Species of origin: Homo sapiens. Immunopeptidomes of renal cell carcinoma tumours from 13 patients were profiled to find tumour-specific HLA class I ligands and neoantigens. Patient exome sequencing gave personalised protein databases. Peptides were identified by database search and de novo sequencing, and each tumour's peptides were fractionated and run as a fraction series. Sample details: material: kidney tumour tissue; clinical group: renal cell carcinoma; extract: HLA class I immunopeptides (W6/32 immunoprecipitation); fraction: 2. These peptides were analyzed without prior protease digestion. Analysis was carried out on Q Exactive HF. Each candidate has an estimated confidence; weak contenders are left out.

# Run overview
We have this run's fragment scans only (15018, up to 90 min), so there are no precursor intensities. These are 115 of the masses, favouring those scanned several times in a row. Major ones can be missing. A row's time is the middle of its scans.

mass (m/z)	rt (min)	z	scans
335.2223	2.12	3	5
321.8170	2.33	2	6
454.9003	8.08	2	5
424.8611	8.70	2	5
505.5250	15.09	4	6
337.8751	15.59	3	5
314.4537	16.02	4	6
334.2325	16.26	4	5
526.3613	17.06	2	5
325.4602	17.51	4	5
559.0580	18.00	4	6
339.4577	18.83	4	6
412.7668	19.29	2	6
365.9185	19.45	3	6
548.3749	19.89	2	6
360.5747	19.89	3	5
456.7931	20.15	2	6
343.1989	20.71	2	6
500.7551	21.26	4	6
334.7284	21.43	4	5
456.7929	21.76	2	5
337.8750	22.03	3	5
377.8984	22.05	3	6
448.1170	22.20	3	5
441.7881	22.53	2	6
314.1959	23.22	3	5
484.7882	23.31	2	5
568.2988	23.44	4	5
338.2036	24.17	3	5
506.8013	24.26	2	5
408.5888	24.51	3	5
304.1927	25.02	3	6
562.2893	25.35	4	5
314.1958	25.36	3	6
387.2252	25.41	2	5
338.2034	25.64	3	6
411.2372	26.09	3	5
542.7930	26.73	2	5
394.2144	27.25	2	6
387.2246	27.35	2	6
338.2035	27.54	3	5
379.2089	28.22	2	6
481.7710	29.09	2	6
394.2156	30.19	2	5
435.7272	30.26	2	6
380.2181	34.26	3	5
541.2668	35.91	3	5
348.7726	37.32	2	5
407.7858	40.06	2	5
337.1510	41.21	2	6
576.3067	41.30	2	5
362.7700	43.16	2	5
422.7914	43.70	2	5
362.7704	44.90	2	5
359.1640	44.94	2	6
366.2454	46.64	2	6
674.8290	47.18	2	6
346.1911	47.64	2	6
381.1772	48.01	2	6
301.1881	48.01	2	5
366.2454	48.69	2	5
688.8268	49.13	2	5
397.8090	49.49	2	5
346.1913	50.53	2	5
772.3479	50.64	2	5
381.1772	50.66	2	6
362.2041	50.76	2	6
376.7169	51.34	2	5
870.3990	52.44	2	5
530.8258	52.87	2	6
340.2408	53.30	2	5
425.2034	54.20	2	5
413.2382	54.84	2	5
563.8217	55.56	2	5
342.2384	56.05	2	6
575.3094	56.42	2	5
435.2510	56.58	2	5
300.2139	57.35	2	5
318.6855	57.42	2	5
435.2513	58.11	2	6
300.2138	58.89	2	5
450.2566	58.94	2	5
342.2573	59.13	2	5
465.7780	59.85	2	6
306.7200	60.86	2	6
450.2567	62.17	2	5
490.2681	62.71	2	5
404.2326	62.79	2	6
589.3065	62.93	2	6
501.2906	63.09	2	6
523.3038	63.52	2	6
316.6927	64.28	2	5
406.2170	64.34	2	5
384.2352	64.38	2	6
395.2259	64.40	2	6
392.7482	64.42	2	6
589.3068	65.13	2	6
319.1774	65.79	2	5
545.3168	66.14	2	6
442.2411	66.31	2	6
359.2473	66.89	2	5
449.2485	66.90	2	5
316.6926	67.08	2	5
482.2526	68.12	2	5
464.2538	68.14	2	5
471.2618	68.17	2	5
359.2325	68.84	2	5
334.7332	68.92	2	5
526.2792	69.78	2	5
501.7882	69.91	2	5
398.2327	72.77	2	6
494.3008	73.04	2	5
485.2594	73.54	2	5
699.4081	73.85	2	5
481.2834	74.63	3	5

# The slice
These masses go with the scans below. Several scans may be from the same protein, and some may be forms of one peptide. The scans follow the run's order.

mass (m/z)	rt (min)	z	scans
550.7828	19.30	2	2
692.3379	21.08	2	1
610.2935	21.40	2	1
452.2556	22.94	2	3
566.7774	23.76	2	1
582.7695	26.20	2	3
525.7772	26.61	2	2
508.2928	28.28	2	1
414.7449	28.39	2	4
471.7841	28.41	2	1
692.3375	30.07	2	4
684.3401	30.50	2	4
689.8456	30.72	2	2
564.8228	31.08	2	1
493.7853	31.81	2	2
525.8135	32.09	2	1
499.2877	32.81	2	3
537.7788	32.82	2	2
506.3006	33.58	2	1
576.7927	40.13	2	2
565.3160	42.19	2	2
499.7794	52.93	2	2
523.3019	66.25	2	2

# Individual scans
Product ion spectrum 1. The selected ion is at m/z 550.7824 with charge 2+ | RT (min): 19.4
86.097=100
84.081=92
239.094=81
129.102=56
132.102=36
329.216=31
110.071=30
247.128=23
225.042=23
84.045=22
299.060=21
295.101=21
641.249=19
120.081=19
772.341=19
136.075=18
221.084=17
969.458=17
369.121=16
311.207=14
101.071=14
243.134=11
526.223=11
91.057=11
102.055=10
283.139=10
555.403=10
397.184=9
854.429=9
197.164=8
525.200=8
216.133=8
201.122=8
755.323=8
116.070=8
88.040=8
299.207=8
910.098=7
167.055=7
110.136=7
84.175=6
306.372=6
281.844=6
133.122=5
Ranking:
1) KSLPGQNEDL 90%
Source protein: Cystatin-A (CSTA, P01040)
Annotation: [(84.045, "immonium E-H2O"), (84.081, "immonium K-NH3"), (86.097, "immonium L/I"), (88.040, "immonium D"), (101.071, "immonium Q"), (102.055, "immonium E"), (132.102, "y1"), (216.133, "b2"), (247.128, "y2"), (283.139, "PGQ internal"), (311.207, "b3-H2O"), (329.216, "b3"), (526.223, "PGQNE internal"), (641.249, "PGQNED internal"), (772.341, "y7"), (854.429, "b8"), (969.458, "b9")]

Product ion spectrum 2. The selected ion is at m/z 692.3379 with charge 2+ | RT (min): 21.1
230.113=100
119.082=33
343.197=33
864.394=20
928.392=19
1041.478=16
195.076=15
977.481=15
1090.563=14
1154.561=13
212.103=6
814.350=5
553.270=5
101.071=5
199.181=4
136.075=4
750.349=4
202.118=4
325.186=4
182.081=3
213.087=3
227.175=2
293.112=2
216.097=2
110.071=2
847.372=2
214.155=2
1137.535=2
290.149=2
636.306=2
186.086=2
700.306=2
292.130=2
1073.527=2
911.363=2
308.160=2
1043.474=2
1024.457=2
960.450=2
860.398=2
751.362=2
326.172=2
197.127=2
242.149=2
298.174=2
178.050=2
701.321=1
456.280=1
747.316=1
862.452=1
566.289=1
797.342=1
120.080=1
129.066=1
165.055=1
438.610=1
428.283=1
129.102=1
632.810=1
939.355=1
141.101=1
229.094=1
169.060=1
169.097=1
Ranking:
1) TQLLNNM[Oxidation]RSQY 99%
Source protein: Keratin, type I cytoskeletal 10 (KRT10, P13645) (or a close relative), a common contaminant
Annotation: [(101.071, "immonium Q"), (136.075, "immonium Y"), (182.081, "y1"), (199.181, "LL-CO internal"), (202.118, "a2"), (212.103, "b2-H2O"), (213.087, "b2-NH3"), (214.155, "QL-CO internal"), (216.097, "SQ internal"), (227.175, "LL internal"), (229.094, "NN internal"), (230.113, "b2"), (242.149, "QL internal"), (292.130, "y2-H2O"), (293.112, "y2-NH3"), (325.186, "b3-H2O"), (326.172, "b3-NH3"), (343.197, "b3"), (428.283, "a4"), (456.280, "b4"), (553.270, "y4"), (632.810, "y10-H2O 2+"), (636.306, "y5-CH4SO"), (700.306, "y5"), (750.349, "y6-CH4SO"), (814.350, "y6"), (864.394, "y7-CH4SO"), (911.363, "y7-NH3"), (928.392, "y7"), (977.481, "y8-CH4SO"), (1024.457, "y8-NH3"), (1041.478, "y8"), (1090.563, "y9-CH4SO"), (1137.535, "y9-NH3"), (1154.561, "y9")]

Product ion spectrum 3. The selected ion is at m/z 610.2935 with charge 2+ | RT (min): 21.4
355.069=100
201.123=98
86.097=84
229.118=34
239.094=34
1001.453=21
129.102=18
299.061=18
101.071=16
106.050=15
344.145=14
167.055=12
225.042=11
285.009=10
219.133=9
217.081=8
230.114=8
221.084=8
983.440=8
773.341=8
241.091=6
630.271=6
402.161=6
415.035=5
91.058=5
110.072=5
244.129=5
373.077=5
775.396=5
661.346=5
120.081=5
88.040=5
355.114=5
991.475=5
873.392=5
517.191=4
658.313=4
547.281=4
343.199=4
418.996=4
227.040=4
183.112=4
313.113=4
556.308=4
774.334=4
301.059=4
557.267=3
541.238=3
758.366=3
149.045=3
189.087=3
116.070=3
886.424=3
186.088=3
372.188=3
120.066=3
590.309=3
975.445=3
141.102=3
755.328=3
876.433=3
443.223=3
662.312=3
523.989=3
Ranking:
1) DLDTNADKQLS 99%
Source protein: Protein S100-A9 (S100A9, P06702)
Annotation: [(86.097, "immonium L/I"), (88.040, "a1"), (101.071, "immonium Q"), (106.050, "y1"), (186.088, "NA internal"), (189.087, "DT-CO internal"), (201.123, "a2"), (217.081, "DT internal"), (219.133, "y2"), (229.118, "b2"), (244.129, "DK internal"), (344.145, "b3"), (372.188, "DKQ internal"), (402.161, "DTNA internal"), (443.223, "ADKQ internal"), (590.309, "y5"), (630.271, "b6"), (661.346, "y6"), (758.366, "y7-NH3"), (775.396, "y7"), (873.392, "b8"), (876.433, "y8"), (983.440, "b9-H2O"), (991.475, "y9"), (1001.453, "b9")]

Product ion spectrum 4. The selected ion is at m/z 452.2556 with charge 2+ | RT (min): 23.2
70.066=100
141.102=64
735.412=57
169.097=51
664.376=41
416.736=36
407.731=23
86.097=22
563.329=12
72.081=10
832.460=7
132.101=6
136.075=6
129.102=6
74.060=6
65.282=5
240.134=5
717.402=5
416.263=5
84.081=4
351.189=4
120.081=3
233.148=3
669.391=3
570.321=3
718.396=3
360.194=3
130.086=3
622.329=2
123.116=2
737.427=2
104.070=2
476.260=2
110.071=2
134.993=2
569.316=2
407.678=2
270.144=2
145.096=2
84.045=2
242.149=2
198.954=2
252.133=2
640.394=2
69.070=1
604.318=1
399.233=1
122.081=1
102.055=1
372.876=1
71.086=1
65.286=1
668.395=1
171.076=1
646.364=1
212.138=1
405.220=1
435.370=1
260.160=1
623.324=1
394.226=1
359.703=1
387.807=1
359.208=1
Ranking:
1) APATFRQL 99%
Source protein: N-acetyltransferase 8 (NAT8, Q9UHE5)
Annotation: [(70.066, "immonium P"), (74.060, "immonium T"), (84.045, "immonium Q-NH3"), (86.097, "immonium L/I"), (120.081, "immonium F"), (132.101, "y1"), (141.102, "a2"), (169.097, "b2"), (212.138, "a3"), (240.134, "b3"), (242.149, "y2-H2O"), (252.133, "PAT-H2O internal"), (260.160, "y2"), (270.144, "PAT internal"), (359.208, "y6-H2O 2+"), (399.233, "y3-NH3"), (407.731, "y7-H2O 2+"), (416.263, "y3"), (416.736, "y7 2+"), (476.260, "ATFR internal"), (563.329, "y4"), (646.364, "y5-H2O"), (664.376, "y5"), (717.402, "y6-H2O"), (735.412, "y6"), (832.460, "y7")]

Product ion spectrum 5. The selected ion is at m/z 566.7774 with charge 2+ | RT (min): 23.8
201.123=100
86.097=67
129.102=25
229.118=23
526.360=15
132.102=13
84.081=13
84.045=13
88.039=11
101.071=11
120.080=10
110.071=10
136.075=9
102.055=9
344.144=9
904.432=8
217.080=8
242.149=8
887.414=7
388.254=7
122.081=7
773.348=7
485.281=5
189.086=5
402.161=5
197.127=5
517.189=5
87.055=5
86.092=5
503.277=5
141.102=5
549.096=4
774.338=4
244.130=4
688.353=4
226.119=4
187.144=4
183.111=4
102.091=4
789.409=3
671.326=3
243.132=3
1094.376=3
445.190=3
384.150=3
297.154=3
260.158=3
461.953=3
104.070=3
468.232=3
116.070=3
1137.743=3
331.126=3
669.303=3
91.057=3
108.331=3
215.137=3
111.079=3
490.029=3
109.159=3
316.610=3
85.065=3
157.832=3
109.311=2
Against scan 3, this peptide measures about 87.03 Da lighter. The peaks in common include that scan's b2 and b3. Shifted by that mass: that scan's y2 to 132.102 (y1 here), y5 to 503.277 (y4 here), y7 to 688.353 (y6 here), y8 to 789.409 (y7 here), y9 to 904.432 (y8 here).
Ranking:
1) DLDTNADKQL 99%
Source protein: Protein S100-A9 (S100A9, P06702)
Annotation: [(84.045, "immonium Q-NH3"), (84.081, "immonium K-NH3"), (86.097, "immonium L/I"), (87.055, "immonium N"), (88.039, "a1"), (101.071, "immonium Q"), (132.102, "y1"), (189.086, "DT-CO internal"), (201.123, "a2"), (217.080, "DT internal"), (229.118, "b2"), (242.149, "y2-H2O"), (243.132, "y2-NH3"), (244.130, "DK internal"), (260.158, "y2"), (331.126, "DTN internal"), (344.144, "b3"), (388.254, "y3"), (402.161, "DTNA internal"), (445.190, "b4"), (503.277, "y4"), (671.326, "y6-NH3"), (688.353, "y6"), (789.409, "y7"), (887.414, "y8-NH3"), (904.432, "y8")]

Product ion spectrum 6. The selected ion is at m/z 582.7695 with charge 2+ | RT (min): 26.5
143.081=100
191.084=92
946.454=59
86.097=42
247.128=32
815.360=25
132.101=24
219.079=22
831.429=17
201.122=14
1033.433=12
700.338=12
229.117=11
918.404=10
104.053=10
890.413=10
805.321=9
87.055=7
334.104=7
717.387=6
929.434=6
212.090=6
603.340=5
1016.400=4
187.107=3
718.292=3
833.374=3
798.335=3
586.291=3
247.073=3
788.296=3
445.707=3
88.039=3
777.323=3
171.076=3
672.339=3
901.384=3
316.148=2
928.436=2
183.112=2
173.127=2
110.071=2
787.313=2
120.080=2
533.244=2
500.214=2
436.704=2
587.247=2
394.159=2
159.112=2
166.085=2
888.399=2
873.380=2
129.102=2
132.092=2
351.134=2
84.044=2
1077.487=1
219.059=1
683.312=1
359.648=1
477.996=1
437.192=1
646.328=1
Ranking:
1) SMDNNRSLDL 99%
Source protein: Keratin, type II cytoskeletal 1 (KRT1, P04264) (or a close relative), a common contaminant
Annotation: [(86.097, "immonium L/I"), (87.055, "immonium N"), (88.039, "immonium D"), (104.053, "immonium M"), (132.101, "y1"), (173.127, "SL-CO internal"), (183.112, "SL-H2O internal"), (191.084, "a2"), (201.122, "SL internal"), (219.079, "b2"), (229.117, "y2-H2O"), (247.073, "MD internal"), (247.128, "y2"), (316.148, "SLD internal"), (334.104, "b3"), (351.134, "b6-NH3 2+"), (359.648, "b6 2+"), (394.159, "b7-H2O 2+"), (603.340, "y5"), (717.387, "y6"), (718.292, "b6"), (777.323, "a7"), (787.313, "b7-H2O"), (788.296, "b7-NH3"), (805.321, "b7"), (831.429, "y7"), (890.413, "a8"), (901.384, "b8-NH3"), (918.404, "b8"), (928.436, "y8-H2O"), (929.434, "y8-NH3"), (946.454, "y8"), (1016.400, "b9-NH3"), (1033.433, "b9"), (1077.487, "y9")]

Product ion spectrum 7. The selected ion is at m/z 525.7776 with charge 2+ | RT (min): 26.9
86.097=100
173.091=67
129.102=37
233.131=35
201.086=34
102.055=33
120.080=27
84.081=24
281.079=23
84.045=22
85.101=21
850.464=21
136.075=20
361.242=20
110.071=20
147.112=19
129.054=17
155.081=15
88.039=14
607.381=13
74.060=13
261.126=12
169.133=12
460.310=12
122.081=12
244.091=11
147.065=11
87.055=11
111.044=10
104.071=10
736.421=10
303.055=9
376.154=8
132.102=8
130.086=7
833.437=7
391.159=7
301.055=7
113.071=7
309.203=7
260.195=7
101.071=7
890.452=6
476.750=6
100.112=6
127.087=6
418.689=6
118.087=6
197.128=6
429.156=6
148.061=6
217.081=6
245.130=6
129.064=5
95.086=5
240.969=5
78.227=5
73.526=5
Ranking:
1) AENEFVTLK 50%
2) AENEFVTIK 50%
Source protein: Keratin, type II cytoskeletal 1 (KRT1, P04264) (or a close relative), a common contaminant
Annotation, taking the likeliest candidate: [(74.060, "immonium T"), (84.045, "immonium E-H2O"), (84.081, "immonium K-NH3"), (86.097, "immonium L/I"), (87.055, "immonium N"), (102.055, "immonium E"), (120.080, "immonium F"), (129.102, "y1-H2O"), (130.086, "y1-NH3"), (147.112, "y1"), (173.091, "a2"), (201.086, "b2"), (260.195, "y2"), (361.242, "y3"), (391.159, "NEF internal"), (460.310, "y4"), (607.381, "y5"), (736.421, "y6"), (833.437, "y7-NH3"), (850.464, "y7")]

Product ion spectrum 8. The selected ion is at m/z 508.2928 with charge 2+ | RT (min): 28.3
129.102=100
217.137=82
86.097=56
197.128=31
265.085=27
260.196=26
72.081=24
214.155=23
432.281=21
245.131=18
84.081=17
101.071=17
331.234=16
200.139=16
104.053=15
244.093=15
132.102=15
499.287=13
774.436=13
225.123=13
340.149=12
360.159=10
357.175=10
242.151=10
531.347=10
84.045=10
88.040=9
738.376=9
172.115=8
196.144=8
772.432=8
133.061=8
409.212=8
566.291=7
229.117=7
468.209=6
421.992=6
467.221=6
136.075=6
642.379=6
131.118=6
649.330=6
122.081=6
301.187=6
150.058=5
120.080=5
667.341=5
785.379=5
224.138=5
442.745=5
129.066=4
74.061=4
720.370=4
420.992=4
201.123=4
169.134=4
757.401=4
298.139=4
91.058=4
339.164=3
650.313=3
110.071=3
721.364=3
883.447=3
Ranking:
1) QLDQVTAKL 99%
Source protein: Early endosome antigen 1 (EEA1, Q15075)
Annotation: [(72.081, "immonium V"), (74.061, "immonium T"), (84.045, "immonium Q-NH3"), (84.081, "immonium K-NH3"), (86.097, "immonium L/I"), (88.040, "immonium D"), (101.071, "a1"), (132.102, "y1"), (200.139, "AK internal"), (201.123, "VT internal"), (214.155, "a2"), (224.138, "b2-H2O"), (225.123, "b2-NH3"), (229.117, "LD internal"), (242.151, "b2"), (244.093, "DQ internal"), (260.196, "y2"), (301.187, "TAK internal"), (331.234, "y3"), (339.164, "b3-H2O"), (340.149, "b3-NH3"), (357.175, "b3"), (432.281, "y4"), (442.745, "b8 2+"), (467.221, "b4-H2O"), (468.209, "b4-NH3"), (499.287, "parent-H2O 2+"), (531.347, "y5"), (566.291, "b5-H2O"), (642.379, "y6-NH3"), (667.341, "b6-H2O"), (738.376, "b7-H2O"), (757.401, "y7-NH3"), (774.436, "y7")]

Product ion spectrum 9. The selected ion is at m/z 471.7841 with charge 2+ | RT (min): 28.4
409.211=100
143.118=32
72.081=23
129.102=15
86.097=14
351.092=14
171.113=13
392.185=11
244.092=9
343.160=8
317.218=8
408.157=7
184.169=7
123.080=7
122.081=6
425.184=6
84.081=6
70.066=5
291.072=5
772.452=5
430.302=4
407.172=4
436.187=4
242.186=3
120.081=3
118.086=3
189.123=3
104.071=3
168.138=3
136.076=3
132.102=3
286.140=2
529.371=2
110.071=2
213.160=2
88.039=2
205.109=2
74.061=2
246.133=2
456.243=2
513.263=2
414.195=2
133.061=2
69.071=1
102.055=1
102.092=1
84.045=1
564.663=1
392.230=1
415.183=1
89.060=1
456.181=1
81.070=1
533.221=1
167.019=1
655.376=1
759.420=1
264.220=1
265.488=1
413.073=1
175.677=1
Ranking:
1) AVDQVIKAV 99%
Source protein: Phosphatidylinositol 4-phosphate 3-kinase C2 domain-containing subunit alpha (PIK3C2A, O00443)
Annotation: [(72.081, "immonium V"), (84.045, "immonium Q-NH3"), (84.081, "immonium K-NH3"), (86.097, "immonium L/I"), (88.039, "immonium D"), (118.086, "y1"), (143.118, "a2"), (171.113, "b2"), (189.123, "y2"), (286.140, "b3"), (317.218, "y3"), (343.160, "VDQ internal"), (414.195, "b4"), (430.302, "y4"), (456.243, "DQVI internal"), (513.263, "b5"), (529.371, "y5"), (772.452, "y7")]

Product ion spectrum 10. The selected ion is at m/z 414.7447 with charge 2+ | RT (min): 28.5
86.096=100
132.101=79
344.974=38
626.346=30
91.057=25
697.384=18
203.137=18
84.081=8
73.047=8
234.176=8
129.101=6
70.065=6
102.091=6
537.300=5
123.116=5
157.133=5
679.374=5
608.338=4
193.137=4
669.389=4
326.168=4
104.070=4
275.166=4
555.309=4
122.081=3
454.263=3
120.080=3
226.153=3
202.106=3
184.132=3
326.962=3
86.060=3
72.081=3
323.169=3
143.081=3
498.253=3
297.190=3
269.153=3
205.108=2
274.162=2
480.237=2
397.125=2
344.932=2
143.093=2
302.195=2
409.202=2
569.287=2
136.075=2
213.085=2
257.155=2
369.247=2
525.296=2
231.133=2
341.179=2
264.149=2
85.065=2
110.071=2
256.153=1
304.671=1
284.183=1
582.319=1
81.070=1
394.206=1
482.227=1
Ranking:
1) KPDLTAAL 99%
Source protein: Vimentin (VIM, P08670) (or a close relative)
Annotation: [(70.065, "immonium P"), (84.081, "immonium K-NH3"), (86.096, "immonium L/I"), (132.101, "y1"), (143.081, "AA internal"), (203.137, "y2"), (213.085, "PD internal"), (226.153, "b2"), (269.153, "b5-H2O 2+"), (304.671, "b6-H2O 2+"), (323.169, "b3-H2O"), (326.168, "PDL internal"), (341.179, "b3"), (454.263, "b4"), (498.253, "PDLTA internal"), (537.300, "b5-H2O"), (555.309, "b5"), (569.287, "PDLTAA internal"), (608.338, "b6-H2O"), (626.346, "b6"), (669.389, "a7"), (679.374, "b7-H2O"), (697.384, "b7")]

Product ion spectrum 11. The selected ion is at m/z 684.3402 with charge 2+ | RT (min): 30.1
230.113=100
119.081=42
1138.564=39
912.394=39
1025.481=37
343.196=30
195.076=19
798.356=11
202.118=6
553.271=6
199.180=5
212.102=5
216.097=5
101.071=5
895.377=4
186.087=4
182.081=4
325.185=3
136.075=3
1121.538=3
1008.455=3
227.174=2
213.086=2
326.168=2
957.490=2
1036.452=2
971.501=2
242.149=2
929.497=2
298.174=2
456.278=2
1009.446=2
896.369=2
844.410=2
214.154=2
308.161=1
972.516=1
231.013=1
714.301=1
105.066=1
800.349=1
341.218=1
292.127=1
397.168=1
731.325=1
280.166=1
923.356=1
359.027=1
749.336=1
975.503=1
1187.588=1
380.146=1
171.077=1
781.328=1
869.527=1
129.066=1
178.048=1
Against scan 2, the neutral mass is about 16.00 Da lighter. Shared peaks include scan 2's b2, b3, b4, y1 and y4. Shifted by that mass: scan 2's y6 to 798.356, y7 to 912.394, y8 to 1025.481, y9 to 1138.564.
Ranking:
1) TQLLNNMRSQY 99%
Source protein: Keratin, type I cytoskeletal 10 (KRT10, P13645) (or a close relative), a common contaminant
Annotation: [(101.071, "immonium Q"), (136.075, "immonium Y"), (182.081, "y1"), (199.180, "LL-CO internal"), (202.118, "a2"), (212.102, "b2-H2O"), (213.086, "b2-NH3"), (214.154, "QL-CO internal"), (216.097, "SQ internal"), (227.174, "LL internal"), (230.113, "b2"), (242.149, "QL internal"), (292.127, "y2-H2O"), (325.185, "b3-H2O"), (326.168, "b3-NH3"), (341.218, "LLN internal"), (343.196, "b3"), (380.146, "y3-NH3"), (397.168, "y3"), (456.278, "b4"), (553.271, "y4"), (781.328, "y6-NH3"), (798.356, "y6"), (895.377, "y7-NH3"), (912.394, "y7"), (971.501, "b8"), (1008.455, "y8-NH3"), (1025.481, "y8"), (1121.538, "y9-NH3"), (1138.564, "y9")]

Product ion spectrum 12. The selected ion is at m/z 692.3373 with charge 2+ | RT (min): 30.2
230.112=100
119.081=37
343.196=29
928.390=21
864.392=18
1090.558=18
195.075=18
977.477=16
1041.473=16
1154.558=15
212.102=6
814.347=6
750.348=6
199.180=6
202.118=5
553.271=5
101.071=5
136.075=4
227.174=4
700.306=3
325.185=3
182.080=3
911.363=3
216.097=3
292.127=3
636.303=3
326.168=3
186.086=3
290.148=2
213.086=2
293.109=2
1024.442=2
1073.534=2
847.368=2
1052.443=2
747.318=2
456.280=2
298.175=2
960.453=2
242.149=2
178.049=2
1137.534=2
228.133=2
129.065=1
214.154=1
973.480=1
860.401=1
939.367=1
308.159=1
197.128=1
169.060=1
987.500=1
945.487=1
Same precursor as scan 2, but 9 min later. Shared peaks include scan 2's b4, y1, y4, y5, y6, y7, y8 and y9.
Ranking:
1) TQLLNNM[Oxidation]RSQY 99%
Source protein: Keratin, type I cytoskeletal 10 (KRT10, P13645) (or a close relative), a common contaminant
Annotation: [(101.071, "immonium Q"), (136.075, "immonium Y"), (182.080, "y1"), (199.180, "LL-CO internal"), (202.118, "a2"), (212.102, "b2-H2O"), (213.086, "b2-NH3"), (214.154, "QL-CO internal"), (216.097, "SQ internal"), (227.174, "LL internal"), (228.133, "LN internal"), (230.112, "b2"), (242.149, "QL internal"), (292.127, "y2-H2O"), (293.109, "y2-NH3"), (325.185, "b3-H2O"), (326.168, "b3-NH3"), (343.196, "b3"), (456.280, "b4"), (553.271, "y4"), (636.303, "y5-CH4SO"), (700.306, "y5"), (750.348, "y6-CH4SO"), (814.347, "y6"), (864.392, "y7-CH4SO"), (911.363, "y7-NH3"), (928.390, "y7"), (977.477, "y8-CH4SO"), (987.500, "b8"), (1024.442, "y8-NH3"), (1041.473, "y8"), (1090.558, "y9-CH4SO"), (1137.534, "y9-NH3"), (1154.558, "y9")]

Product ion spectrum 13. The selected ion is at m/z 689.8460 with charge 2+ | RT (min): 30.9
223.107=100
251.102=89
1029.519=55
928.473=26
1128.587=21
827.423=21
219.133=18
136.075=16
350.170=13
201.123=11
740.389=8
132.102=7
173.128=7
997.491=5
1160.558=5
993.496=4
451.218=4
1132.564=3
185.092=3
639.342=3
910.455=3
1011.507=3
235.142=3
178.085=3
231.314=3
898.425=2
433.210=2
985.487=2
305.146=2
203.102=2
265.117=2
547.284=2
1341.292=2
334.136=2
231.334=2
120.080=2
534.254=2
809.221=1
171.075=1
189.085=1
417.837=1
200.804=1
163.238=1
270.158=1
Ranking:
1) SYVTTSTRTYSL 99%
Source protein: Vimentin (VIM, P08670)
Annotation: [(132.102, "y1"), (136.075, "immonium Y"), (171.075, "TS-H2O internal"), (185.092, "TT-H2O internal"), (189.085, "TS internal"), (201.123, "y2-H2O"), (203.102, "TT internal"), (219.133, "y2"), (223.107, "a2"), (251.102, "b2"), (265.117, "TY internal"), (350.170, "b3"), (433.210, "b4-H2O"), (451.218, "b4"), (534.254, "b5-H2O"), (639.342, "y5"), (740.389, "y6"), (827.423, "y7"), (910.455, "y8-H2O"), (928.473, "y8"), (997.491, "b9"), (1011.507, "y9-H2O"), (1029.519, "y9"), (1128.587, "y10"), (1132.564, "a10"), (1160.558, "b10")]

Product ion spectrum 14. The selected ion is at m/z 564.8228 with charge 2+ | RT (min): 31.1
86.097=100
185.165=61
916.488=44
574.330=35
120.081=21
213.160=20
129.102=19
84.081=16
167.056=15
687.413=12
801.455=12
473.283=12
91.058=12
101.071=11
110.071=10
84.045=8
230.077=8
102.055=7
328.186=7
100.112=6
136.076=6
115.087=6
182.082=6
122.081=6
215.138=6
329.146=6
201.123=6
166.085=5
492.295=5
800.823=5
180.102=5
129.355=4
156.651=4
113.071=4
Ranking:
1) LVDNITGQRL 99%
Source protein: Plectin (PLEC, Q15149)
Annotation: [(84.045, "immonium Q-NH3"), (86.097, "immonium L/I"), (101.071, "immonium Q"), (185.165, "a2"), (213.160, "b2"), (215.138, "IT internal"), (230.077, "DN internal"), (328.186, "b3"), (329.146, "VDN internal"), (473.283, "y4"), (574.330, "y5"), (687.413, "y6"), (801.455, "y7"), (916.488, "y8")]

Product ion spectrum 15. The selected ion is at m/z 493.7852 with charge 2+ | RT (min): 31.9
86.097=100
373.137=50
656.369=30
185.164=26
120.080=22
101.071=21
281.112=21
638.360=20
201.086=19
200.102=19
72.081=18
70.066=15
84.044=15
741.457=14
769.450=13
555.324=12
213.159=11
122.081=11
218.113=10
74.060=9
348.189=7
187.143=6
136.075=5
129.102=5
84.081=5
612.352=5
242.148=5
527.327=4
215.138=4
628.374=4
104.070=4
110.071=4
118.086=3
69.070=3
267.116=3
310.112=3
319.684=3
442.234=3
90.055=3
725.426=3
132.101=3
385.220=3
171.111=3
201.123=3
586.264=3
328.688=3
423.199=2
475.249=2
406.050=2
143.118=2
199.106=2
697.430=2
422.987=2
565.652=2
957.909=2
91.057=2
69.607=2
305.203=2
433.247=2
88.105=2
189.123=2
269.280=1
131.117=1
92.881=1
Ranking:
1) RIDGITIQA 99%
Source protein: Spectrin alpha chain, non-erythrocytic 1 (SPTAN1, Q13813)
Annotation: [(74.060, "immonium T"), (84.044, "immonium Q-NH3"), (86.097, "immonium L/I"), (90.055, "y1"), (101.071, "immonium Q"), (200.102, "y2-H2O"), (201.086, "y2-NH3"), (218.113, "y2"), (319.684, "b6-H2O 2+"), (328.688, "b6 2+"), (385.220, "b3"), (442.234, "b4"), (527.327, "y5-H2O"), (555.324, "b5"), (628.374, "a6"), (638.360, "b6-H2O"), (656.369, "b6"), (741.457, "a7"), (769.450, "b7")]

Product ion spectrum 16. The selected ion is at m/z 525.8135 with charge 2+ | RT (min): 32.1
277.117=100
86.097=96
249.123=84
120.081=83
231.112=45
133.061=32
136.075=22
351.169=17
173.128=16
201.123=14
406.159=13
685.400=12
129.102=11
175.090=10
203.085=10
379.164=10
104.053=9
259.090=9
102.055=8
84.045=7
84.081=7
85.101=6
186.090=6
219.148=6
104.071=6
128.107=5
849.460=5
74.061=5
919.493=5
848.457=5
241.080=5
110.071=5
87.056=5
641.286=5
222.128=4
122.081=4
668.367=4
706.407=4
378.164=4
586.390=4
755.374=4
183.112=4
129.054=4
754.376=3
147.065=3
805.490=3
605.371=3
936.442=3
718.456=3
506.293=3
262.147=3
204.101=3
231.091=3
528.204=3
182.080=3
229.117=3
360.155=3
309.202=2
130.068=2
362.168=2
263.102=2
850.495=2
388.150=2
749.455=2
Ranking:
1) VTTYKLVIN 99%
Source protein: Immunoglobulin G-binding protein G (spg, P06654, Streptococcus sp.), a common contaminant
Annotation: [(74.061, "immonium T"), (84.081, "immonium K-NH3"), (86.097, "immonium L/I"), (87.056, "immonium N"), (133.061, "y1"), (136.075, "immonium Y"), (173.128, "a2"), (183.112, "b2-H2O"), (201.123, "b2"), (229.117, "y2-NH3"), (506.293, "TYKL internal"), (586.390, "y5"), (706.407, "b6"), (749.455, "y6"), (805.490, "b7"), (850.495, "y7")]

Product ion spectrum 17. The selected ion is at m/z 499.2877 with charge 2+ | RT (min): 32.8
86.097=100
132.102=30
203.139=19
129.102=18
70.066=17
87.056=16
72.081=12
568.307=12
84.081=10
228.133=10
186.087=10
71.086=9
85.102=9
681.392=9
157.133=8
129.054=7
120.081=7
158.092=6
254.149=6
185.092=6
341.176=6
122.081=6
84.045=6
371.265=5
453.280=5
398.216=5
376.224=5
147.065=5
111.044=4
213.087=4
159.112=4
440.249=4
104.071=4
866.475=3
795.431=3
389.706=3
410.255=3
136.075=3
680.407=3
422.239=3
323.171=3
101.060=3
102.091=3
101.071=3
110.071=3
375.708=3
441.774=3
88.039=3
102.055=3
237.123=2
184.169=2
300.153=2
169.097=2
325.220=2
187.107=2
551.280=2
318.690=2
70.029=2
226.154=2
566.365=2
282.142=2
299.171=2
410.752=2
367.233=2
Ranking:
1) DPKVQINAI 99%
Source protein: Elongation factor-like GTPase 1 (EFL1, Q7Z2Z2)
Annotation: [(70.066, "immonium P"), (72.081, "immonium V"), (84.045, "immonium Q-NH3"), (84.081, "immonium K-NH3"), (86.097, "immonium L/I"), (87.056, "immonium N"), (88.039, "a1"), (101.071, "immonium Q"), (132.102, "y1"), (158.092, "NA-CO internal"), (185.092, "a2"), (186.087, "NA internal"), (203.139, "y2"), (213.087, "b2"), (226.154, "PK internal"), (228.133, "VQ internal"), (299.171, "y3-H2O"), (300.153, "y3-NH3"), (323.171, "b3-H2O"), (325.220, "PKV internal"), (389.706, "b7-NH3 2+"), (398.216, "b7 2+"), (422.239, "b4-H2O"), (440.249, "b4"), (441.774, "y8 2+"), (453.280, "PKVQ internal"), (551.280, "b5-NH3"), (566.365, "PKVQI internal"), (568.307, "b5"), (680.407, "PKVQIN internal"), (681.392, "b6"), (795.431, "b7"), (866.475, "b8")]

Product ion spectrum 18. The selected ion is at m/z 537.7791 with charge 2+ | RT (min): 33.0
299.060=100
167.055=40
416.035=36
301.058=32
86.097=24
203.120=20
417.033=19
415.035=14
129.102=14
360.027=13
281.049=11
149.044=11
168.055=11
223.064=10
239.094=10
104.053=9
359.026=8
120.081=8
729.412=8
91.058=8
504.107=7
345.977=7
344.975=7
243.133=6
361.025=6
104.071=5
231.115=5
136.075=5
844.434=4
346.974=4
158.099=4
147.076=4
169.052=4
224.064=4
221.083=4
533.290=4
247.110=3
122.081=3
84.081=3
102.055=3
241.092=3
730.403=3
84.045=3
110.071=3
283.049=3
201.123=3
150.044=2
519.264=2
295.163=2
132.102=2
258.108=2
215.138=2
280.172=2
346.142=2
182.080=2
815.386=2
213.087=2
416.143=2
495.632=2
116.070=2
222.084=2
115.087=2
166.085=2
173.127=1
Ranking:
1) MVDPVTGDKL 90%
Source protein: Nitric oxide synthase-interacting protein (NOSIP, Q9Y314)
Annotation: [(84.081, "immonium K-NH3"), (86.097, "immonium L/I"), (104.053, "immonium M"), (132.102, "y1"), (203.120, "a2"), (231.115, "b2"), (346.142, "b3"), (533.290, "y5"), (729.412, "y7"), (844.434, "y8")]

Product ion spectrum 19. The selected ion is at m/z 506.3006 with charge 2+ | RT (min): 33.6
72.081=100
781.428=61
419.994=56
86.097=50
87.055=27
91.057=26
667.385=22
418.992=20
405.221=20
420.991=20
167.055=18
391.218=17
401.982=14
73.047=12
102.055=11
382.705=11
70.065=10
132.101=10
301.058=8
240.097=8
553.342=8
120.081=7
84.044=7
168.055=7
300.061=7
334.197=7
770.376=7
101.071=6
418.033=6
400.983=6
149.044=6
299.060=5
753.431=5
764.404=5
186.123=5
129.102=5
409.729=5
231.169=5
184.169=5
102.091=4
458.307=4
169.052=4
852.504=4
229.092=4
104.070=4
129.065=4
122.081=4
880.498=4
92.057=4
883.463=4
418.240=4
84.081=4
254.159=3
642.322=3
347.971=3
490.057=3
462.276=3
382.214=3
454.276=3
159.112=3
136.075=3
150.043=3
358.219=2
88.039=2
Ranking:
1) PRISVNNVL 99%
Source protein: Cathepsin D (CTSD, P07339)
Annotation: [(70.065, "immonium P"), (72.081, "immonium V"), (86.097, "immonium L/I"), (87.055, "immonium N"), (132.101, "y1"), (229.092, "NN internal"), (231.169, "y2"), (254.159, "b2"), (334.197, "b6 2+"), (382.214, "b7-H2O 2+"), (382.705, "b7-NH3 2+"), (391.218, "b7 2+"), (454.276, "b4"), (553.342, "b5"), (667.385, "b6"), (753.431, "a7"), (764.404, "b7-NH3"), (781.428, "b7"), (852.504, "a8"), (880.498, "b8")]

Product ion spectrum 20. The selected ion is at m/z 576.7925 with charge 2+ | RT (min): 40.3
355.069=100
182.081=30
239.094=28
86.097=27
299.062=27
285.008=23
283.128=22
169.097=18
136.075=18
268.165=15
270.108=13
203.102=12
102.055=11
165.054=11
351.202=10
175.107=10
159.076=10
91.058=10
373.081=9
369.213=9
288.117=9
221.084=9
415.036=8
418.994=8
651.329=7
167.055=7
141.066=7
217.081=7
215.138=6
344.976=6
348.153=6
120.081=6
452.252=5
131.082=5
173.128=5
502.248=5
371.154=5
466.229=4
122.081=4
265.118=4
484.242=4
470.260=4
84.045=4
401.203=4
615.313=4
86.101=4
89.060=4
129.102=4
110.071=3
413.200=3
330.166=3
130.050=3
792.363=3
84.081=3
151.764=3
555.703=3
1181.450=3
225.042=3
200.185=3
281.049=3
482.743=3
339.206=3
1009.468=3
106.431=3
Ranking:
1) ASELTPAVTTY 99%
Source protein: Immunoglobulin G-binding protein G (spg, P06654, Streptococcus sp.), a common contaminant
Annotation: [(84.045, "immonium E-H2O"), (86.097, "immonium L/I"), (102.055, "immonium E"), (131.082, "a2"), (136.075, "immonium Y"), (141.066, "b2-H2O"), (159.076, "b2"), (182.081, "y1"), (265.118, "y2-H2O"), (268.165, "PAV internal"), (270.108, "b3-H2O"), (283.128, "y2"), (288.117, "b3"), (330.166, "SEL internal"), (369.213, "TPAV internal"), (401.203, "b4"), (470.260, "PAVTT internal"), (484.242, "b5-H2O"), (502.248, "b5"), (651.329, "y6")]

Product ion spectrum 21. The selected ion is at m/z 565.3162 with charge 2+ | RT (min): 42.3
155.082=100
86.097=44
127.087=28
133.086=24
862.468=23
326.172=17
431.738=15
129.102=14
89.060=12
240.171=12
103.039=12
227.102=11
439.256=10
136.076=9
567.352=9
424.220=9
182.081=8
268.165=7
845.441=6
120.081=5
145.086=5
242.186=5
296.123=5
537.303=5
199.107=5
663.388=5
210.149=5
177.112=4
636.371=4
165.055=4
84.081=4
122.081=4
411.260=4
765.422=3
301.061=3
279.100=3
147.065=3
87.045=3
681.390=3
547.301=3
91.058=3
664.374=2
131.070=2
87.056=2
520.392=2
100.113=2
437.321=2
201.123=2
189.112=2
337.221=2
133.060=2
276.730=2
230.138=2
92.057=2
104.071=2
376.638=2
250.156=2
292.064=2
Ranking:
1) GPIPEVLKNY 99%
Source protein: Cathepsin D (CTSD, P07339)
Annotation: [(84.081, "immonium K-NH3"), (86.097, "immonium L/I"), (87.056, "immonium N"), (127.087, "a2"), (136.076, "immonium Y"), (155.082, "b2"), (182.081, "y1"), (199.107, "PE-CO internal"), (227.102, "PE internal"), (240.171, "a3"), (242.186, "LK internal"), (250.156, "b3-H2O"), (268.165, "b3"), (279.100, "y2-NH3"), (296.123, "y2"), (326.172, "PEV internal"), (424.220, "y3"), (431.738, "y7 2+"), (439.256, "IPEV internal"), (537.303, "y4"), (567.352, "PEVLK internal"), (636.371, "y5"), (681.390, "PEVLKN internal"), (765.422, "y6"), (845.441, "y7-NH3"), (862.468, "y7")]

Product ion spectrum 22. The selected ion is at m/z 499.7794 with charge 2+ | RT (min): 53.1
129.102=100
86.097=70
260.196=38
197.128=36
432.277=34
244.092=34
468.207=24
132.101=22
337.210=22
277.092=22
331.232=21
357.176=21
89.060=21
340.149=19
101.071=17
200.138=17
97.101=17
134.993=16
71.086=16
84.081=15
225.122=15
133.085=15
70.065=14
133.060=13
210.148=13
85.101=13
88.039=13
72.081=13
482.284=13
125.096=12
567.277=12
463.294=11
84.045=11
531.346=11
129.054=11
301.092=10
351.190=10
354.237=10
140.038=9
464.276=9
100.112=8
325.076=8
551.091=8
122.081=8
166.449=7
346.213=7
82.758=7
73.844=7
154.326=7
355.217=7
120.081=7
Compared with scan 8, this peptide measures about 17.03 Da lighter. Shared peaks include that scan's y1, y2, y3, y4 and y5. Shifted by that mass: scan 8's b2 to 225.122, b3 to 340.149.
Ranking:
1) [Gln->pyro-Glu]-QLDQVTAKL 99%
Source protein: Early endosome antigen 1 (EEA1, Q15075)
Annotation: [(72.081, "immonium V"), (84.045, "a1"), (84.081, "immonium K-NH3"), (86.097, "immonium L/I"), (88.039, "immonium D"), (101.071, "immonium Q"), (132.101, "y1"), (197.128, "a2"), (225.122, "b2"), (260.196, "y2"), (331.232, "y3"), (340.149, "b3"), (357.176, "LDQ internal"), (432.277, "y4"), (468.207, "b4"), (531.346, "y5"), (567.277, "b5")]

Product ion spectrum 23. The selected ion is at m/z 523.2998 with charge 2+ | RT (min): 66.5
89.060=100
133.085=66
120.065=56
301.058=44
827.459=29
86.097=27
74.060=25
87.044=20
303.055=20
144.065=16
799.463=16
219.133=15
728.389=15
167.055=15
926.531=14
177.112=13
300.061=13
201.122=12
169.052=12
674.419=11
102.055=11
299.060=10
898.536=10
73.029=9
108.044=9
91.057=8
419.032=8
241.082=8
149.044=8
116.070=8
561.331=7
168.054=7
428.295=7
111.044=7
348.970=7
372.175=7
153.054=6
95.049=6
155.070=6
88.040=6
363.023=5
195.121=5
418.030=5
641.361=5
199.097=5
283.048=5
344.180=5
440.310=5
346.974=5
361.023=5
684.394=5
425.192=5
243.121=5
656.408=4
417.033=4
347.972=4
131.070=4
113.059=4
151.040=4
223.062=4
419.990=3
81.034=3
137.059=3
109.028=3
Ranking:
1) [Acetyl]-TDLLRSVVT 99%
Source protein: Filaggrin-2 (FLG2, Q5D862), a common contaminant
Annotation: [(74.060, "immonium T"), (86.097, "immonium L/I"), (88.040, "immonium D"), (102.055, "y1-H2O"), (116.070, "a1"), (120.065, "y1"), (144.065, "b1"), (201.122, "y2-H2O"), (219.133, "y2"), (241.082, "b2-H2O"), (344.180, "a3"), (372.175, "b3"), (561.331, "y5"), (641.361, "b5"), (656.408, "y6-H2O"), (674.419, "y6"), (728.389, "b6"), (799.463, "a7"), (827.459, "b7"), (898.536, "a8"), (926.531, "b8")]

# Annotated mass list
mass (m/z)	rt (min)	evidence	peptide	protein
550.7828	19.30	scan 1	KSLPGQNEDL	CSTA
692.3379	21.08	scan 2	TQLLNNM[Oxidation]RSQY	KRT10 (or a close relative), a contaminant
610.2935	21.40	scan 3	DLDTNADKQLS	S100A9
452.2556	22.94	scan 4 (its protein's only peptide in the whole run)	APATFRQL	NAT8 (rests on one peptide)
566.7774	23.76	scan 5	DLDTNADKQL	S100A9
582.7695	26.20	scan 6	SMDNNRSLDL	KRT1 (or a close relative), a contaminant
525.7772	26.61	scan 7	AENEFVTLK (I or L uncertain)	KRT1 (or a close relative), a contaminant
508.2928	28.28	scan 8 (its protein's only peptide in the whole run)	QLDQVTAKL	EEA1 (rests on one peptide)
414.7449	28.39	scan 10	KPDLTAAL	VIM (or a close relative)
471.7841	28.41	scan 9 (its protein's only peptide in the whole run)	AVDQVIKAV	PIK3C2A (rests on one peptide)
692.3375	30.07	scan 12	TQLLNNM[Oxidation]RSQY	KRT10 (or a close relative), a contaminant
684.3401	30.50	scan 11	TQLLNNMRSQY	KRT10 (or a close relative), a contaminant
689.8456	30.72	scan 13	SYVTTSTRTYSL	VIM
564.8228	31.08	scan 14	LVDNITGQRL	PLEC
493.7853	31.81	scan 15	RIDGITIQA	SPTAN1
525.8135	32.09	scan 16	VTTYKLVIN	spg of Streptococcus sp., a contaminant
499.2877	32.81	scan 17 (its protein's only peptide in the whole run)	DPKVQINAI	EFL1 (rests on one peptide)
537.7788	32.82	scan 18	MVDPVTGDKL	NOSIP
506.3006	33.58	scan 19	PRISVNNVL	CTSD
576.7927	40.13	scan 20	ASELTPAVTTY	spg of Streptococcus sp., a contaminant
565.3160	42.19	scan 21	GPIPEVLKNY	CTSD
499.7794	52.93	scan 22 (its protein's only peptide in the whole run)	[Gln->pyro-Glu]-QLDQVTAKL	EEA1 (rests on one peptide)
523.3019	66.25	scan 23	[Acetyl]-TDLLRSVVT	FLG2, a contaminant

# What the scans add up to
- Scans 3 and 5: 2 peptides of Protein S100-A9 (S100A9, P06702). These scans cover residues 65-75 of its 114 residues.
- Scans 6 and 7: 2 peptides of Keratin, type II cytoskeletal 1 (KRT1, P04264), a common contaminant. These scans cover residues 280-288 and 338-347 of its 644 residues. Each could also come from a close relative.
- Scans 10 and 13: 2 peptides of Vimentin (VIM, P08670). These scans cover residues 29-40 and 262-269 of its 466 residues. 1 of the peptides could also come from a close relative.
- Scans 16 and 20: 2 peptides of Immunoglobulin G-binding protein G (spg, P06654, Streptococcus sp.), a common contaminant. These scans cover residues 289-304 of its 448 residues.
- Scans 19 and 21: 2 peptides of Cathepsin D (CTSD, P07339). These scans cover residues 65-74 and 204-212 of its 412 residues.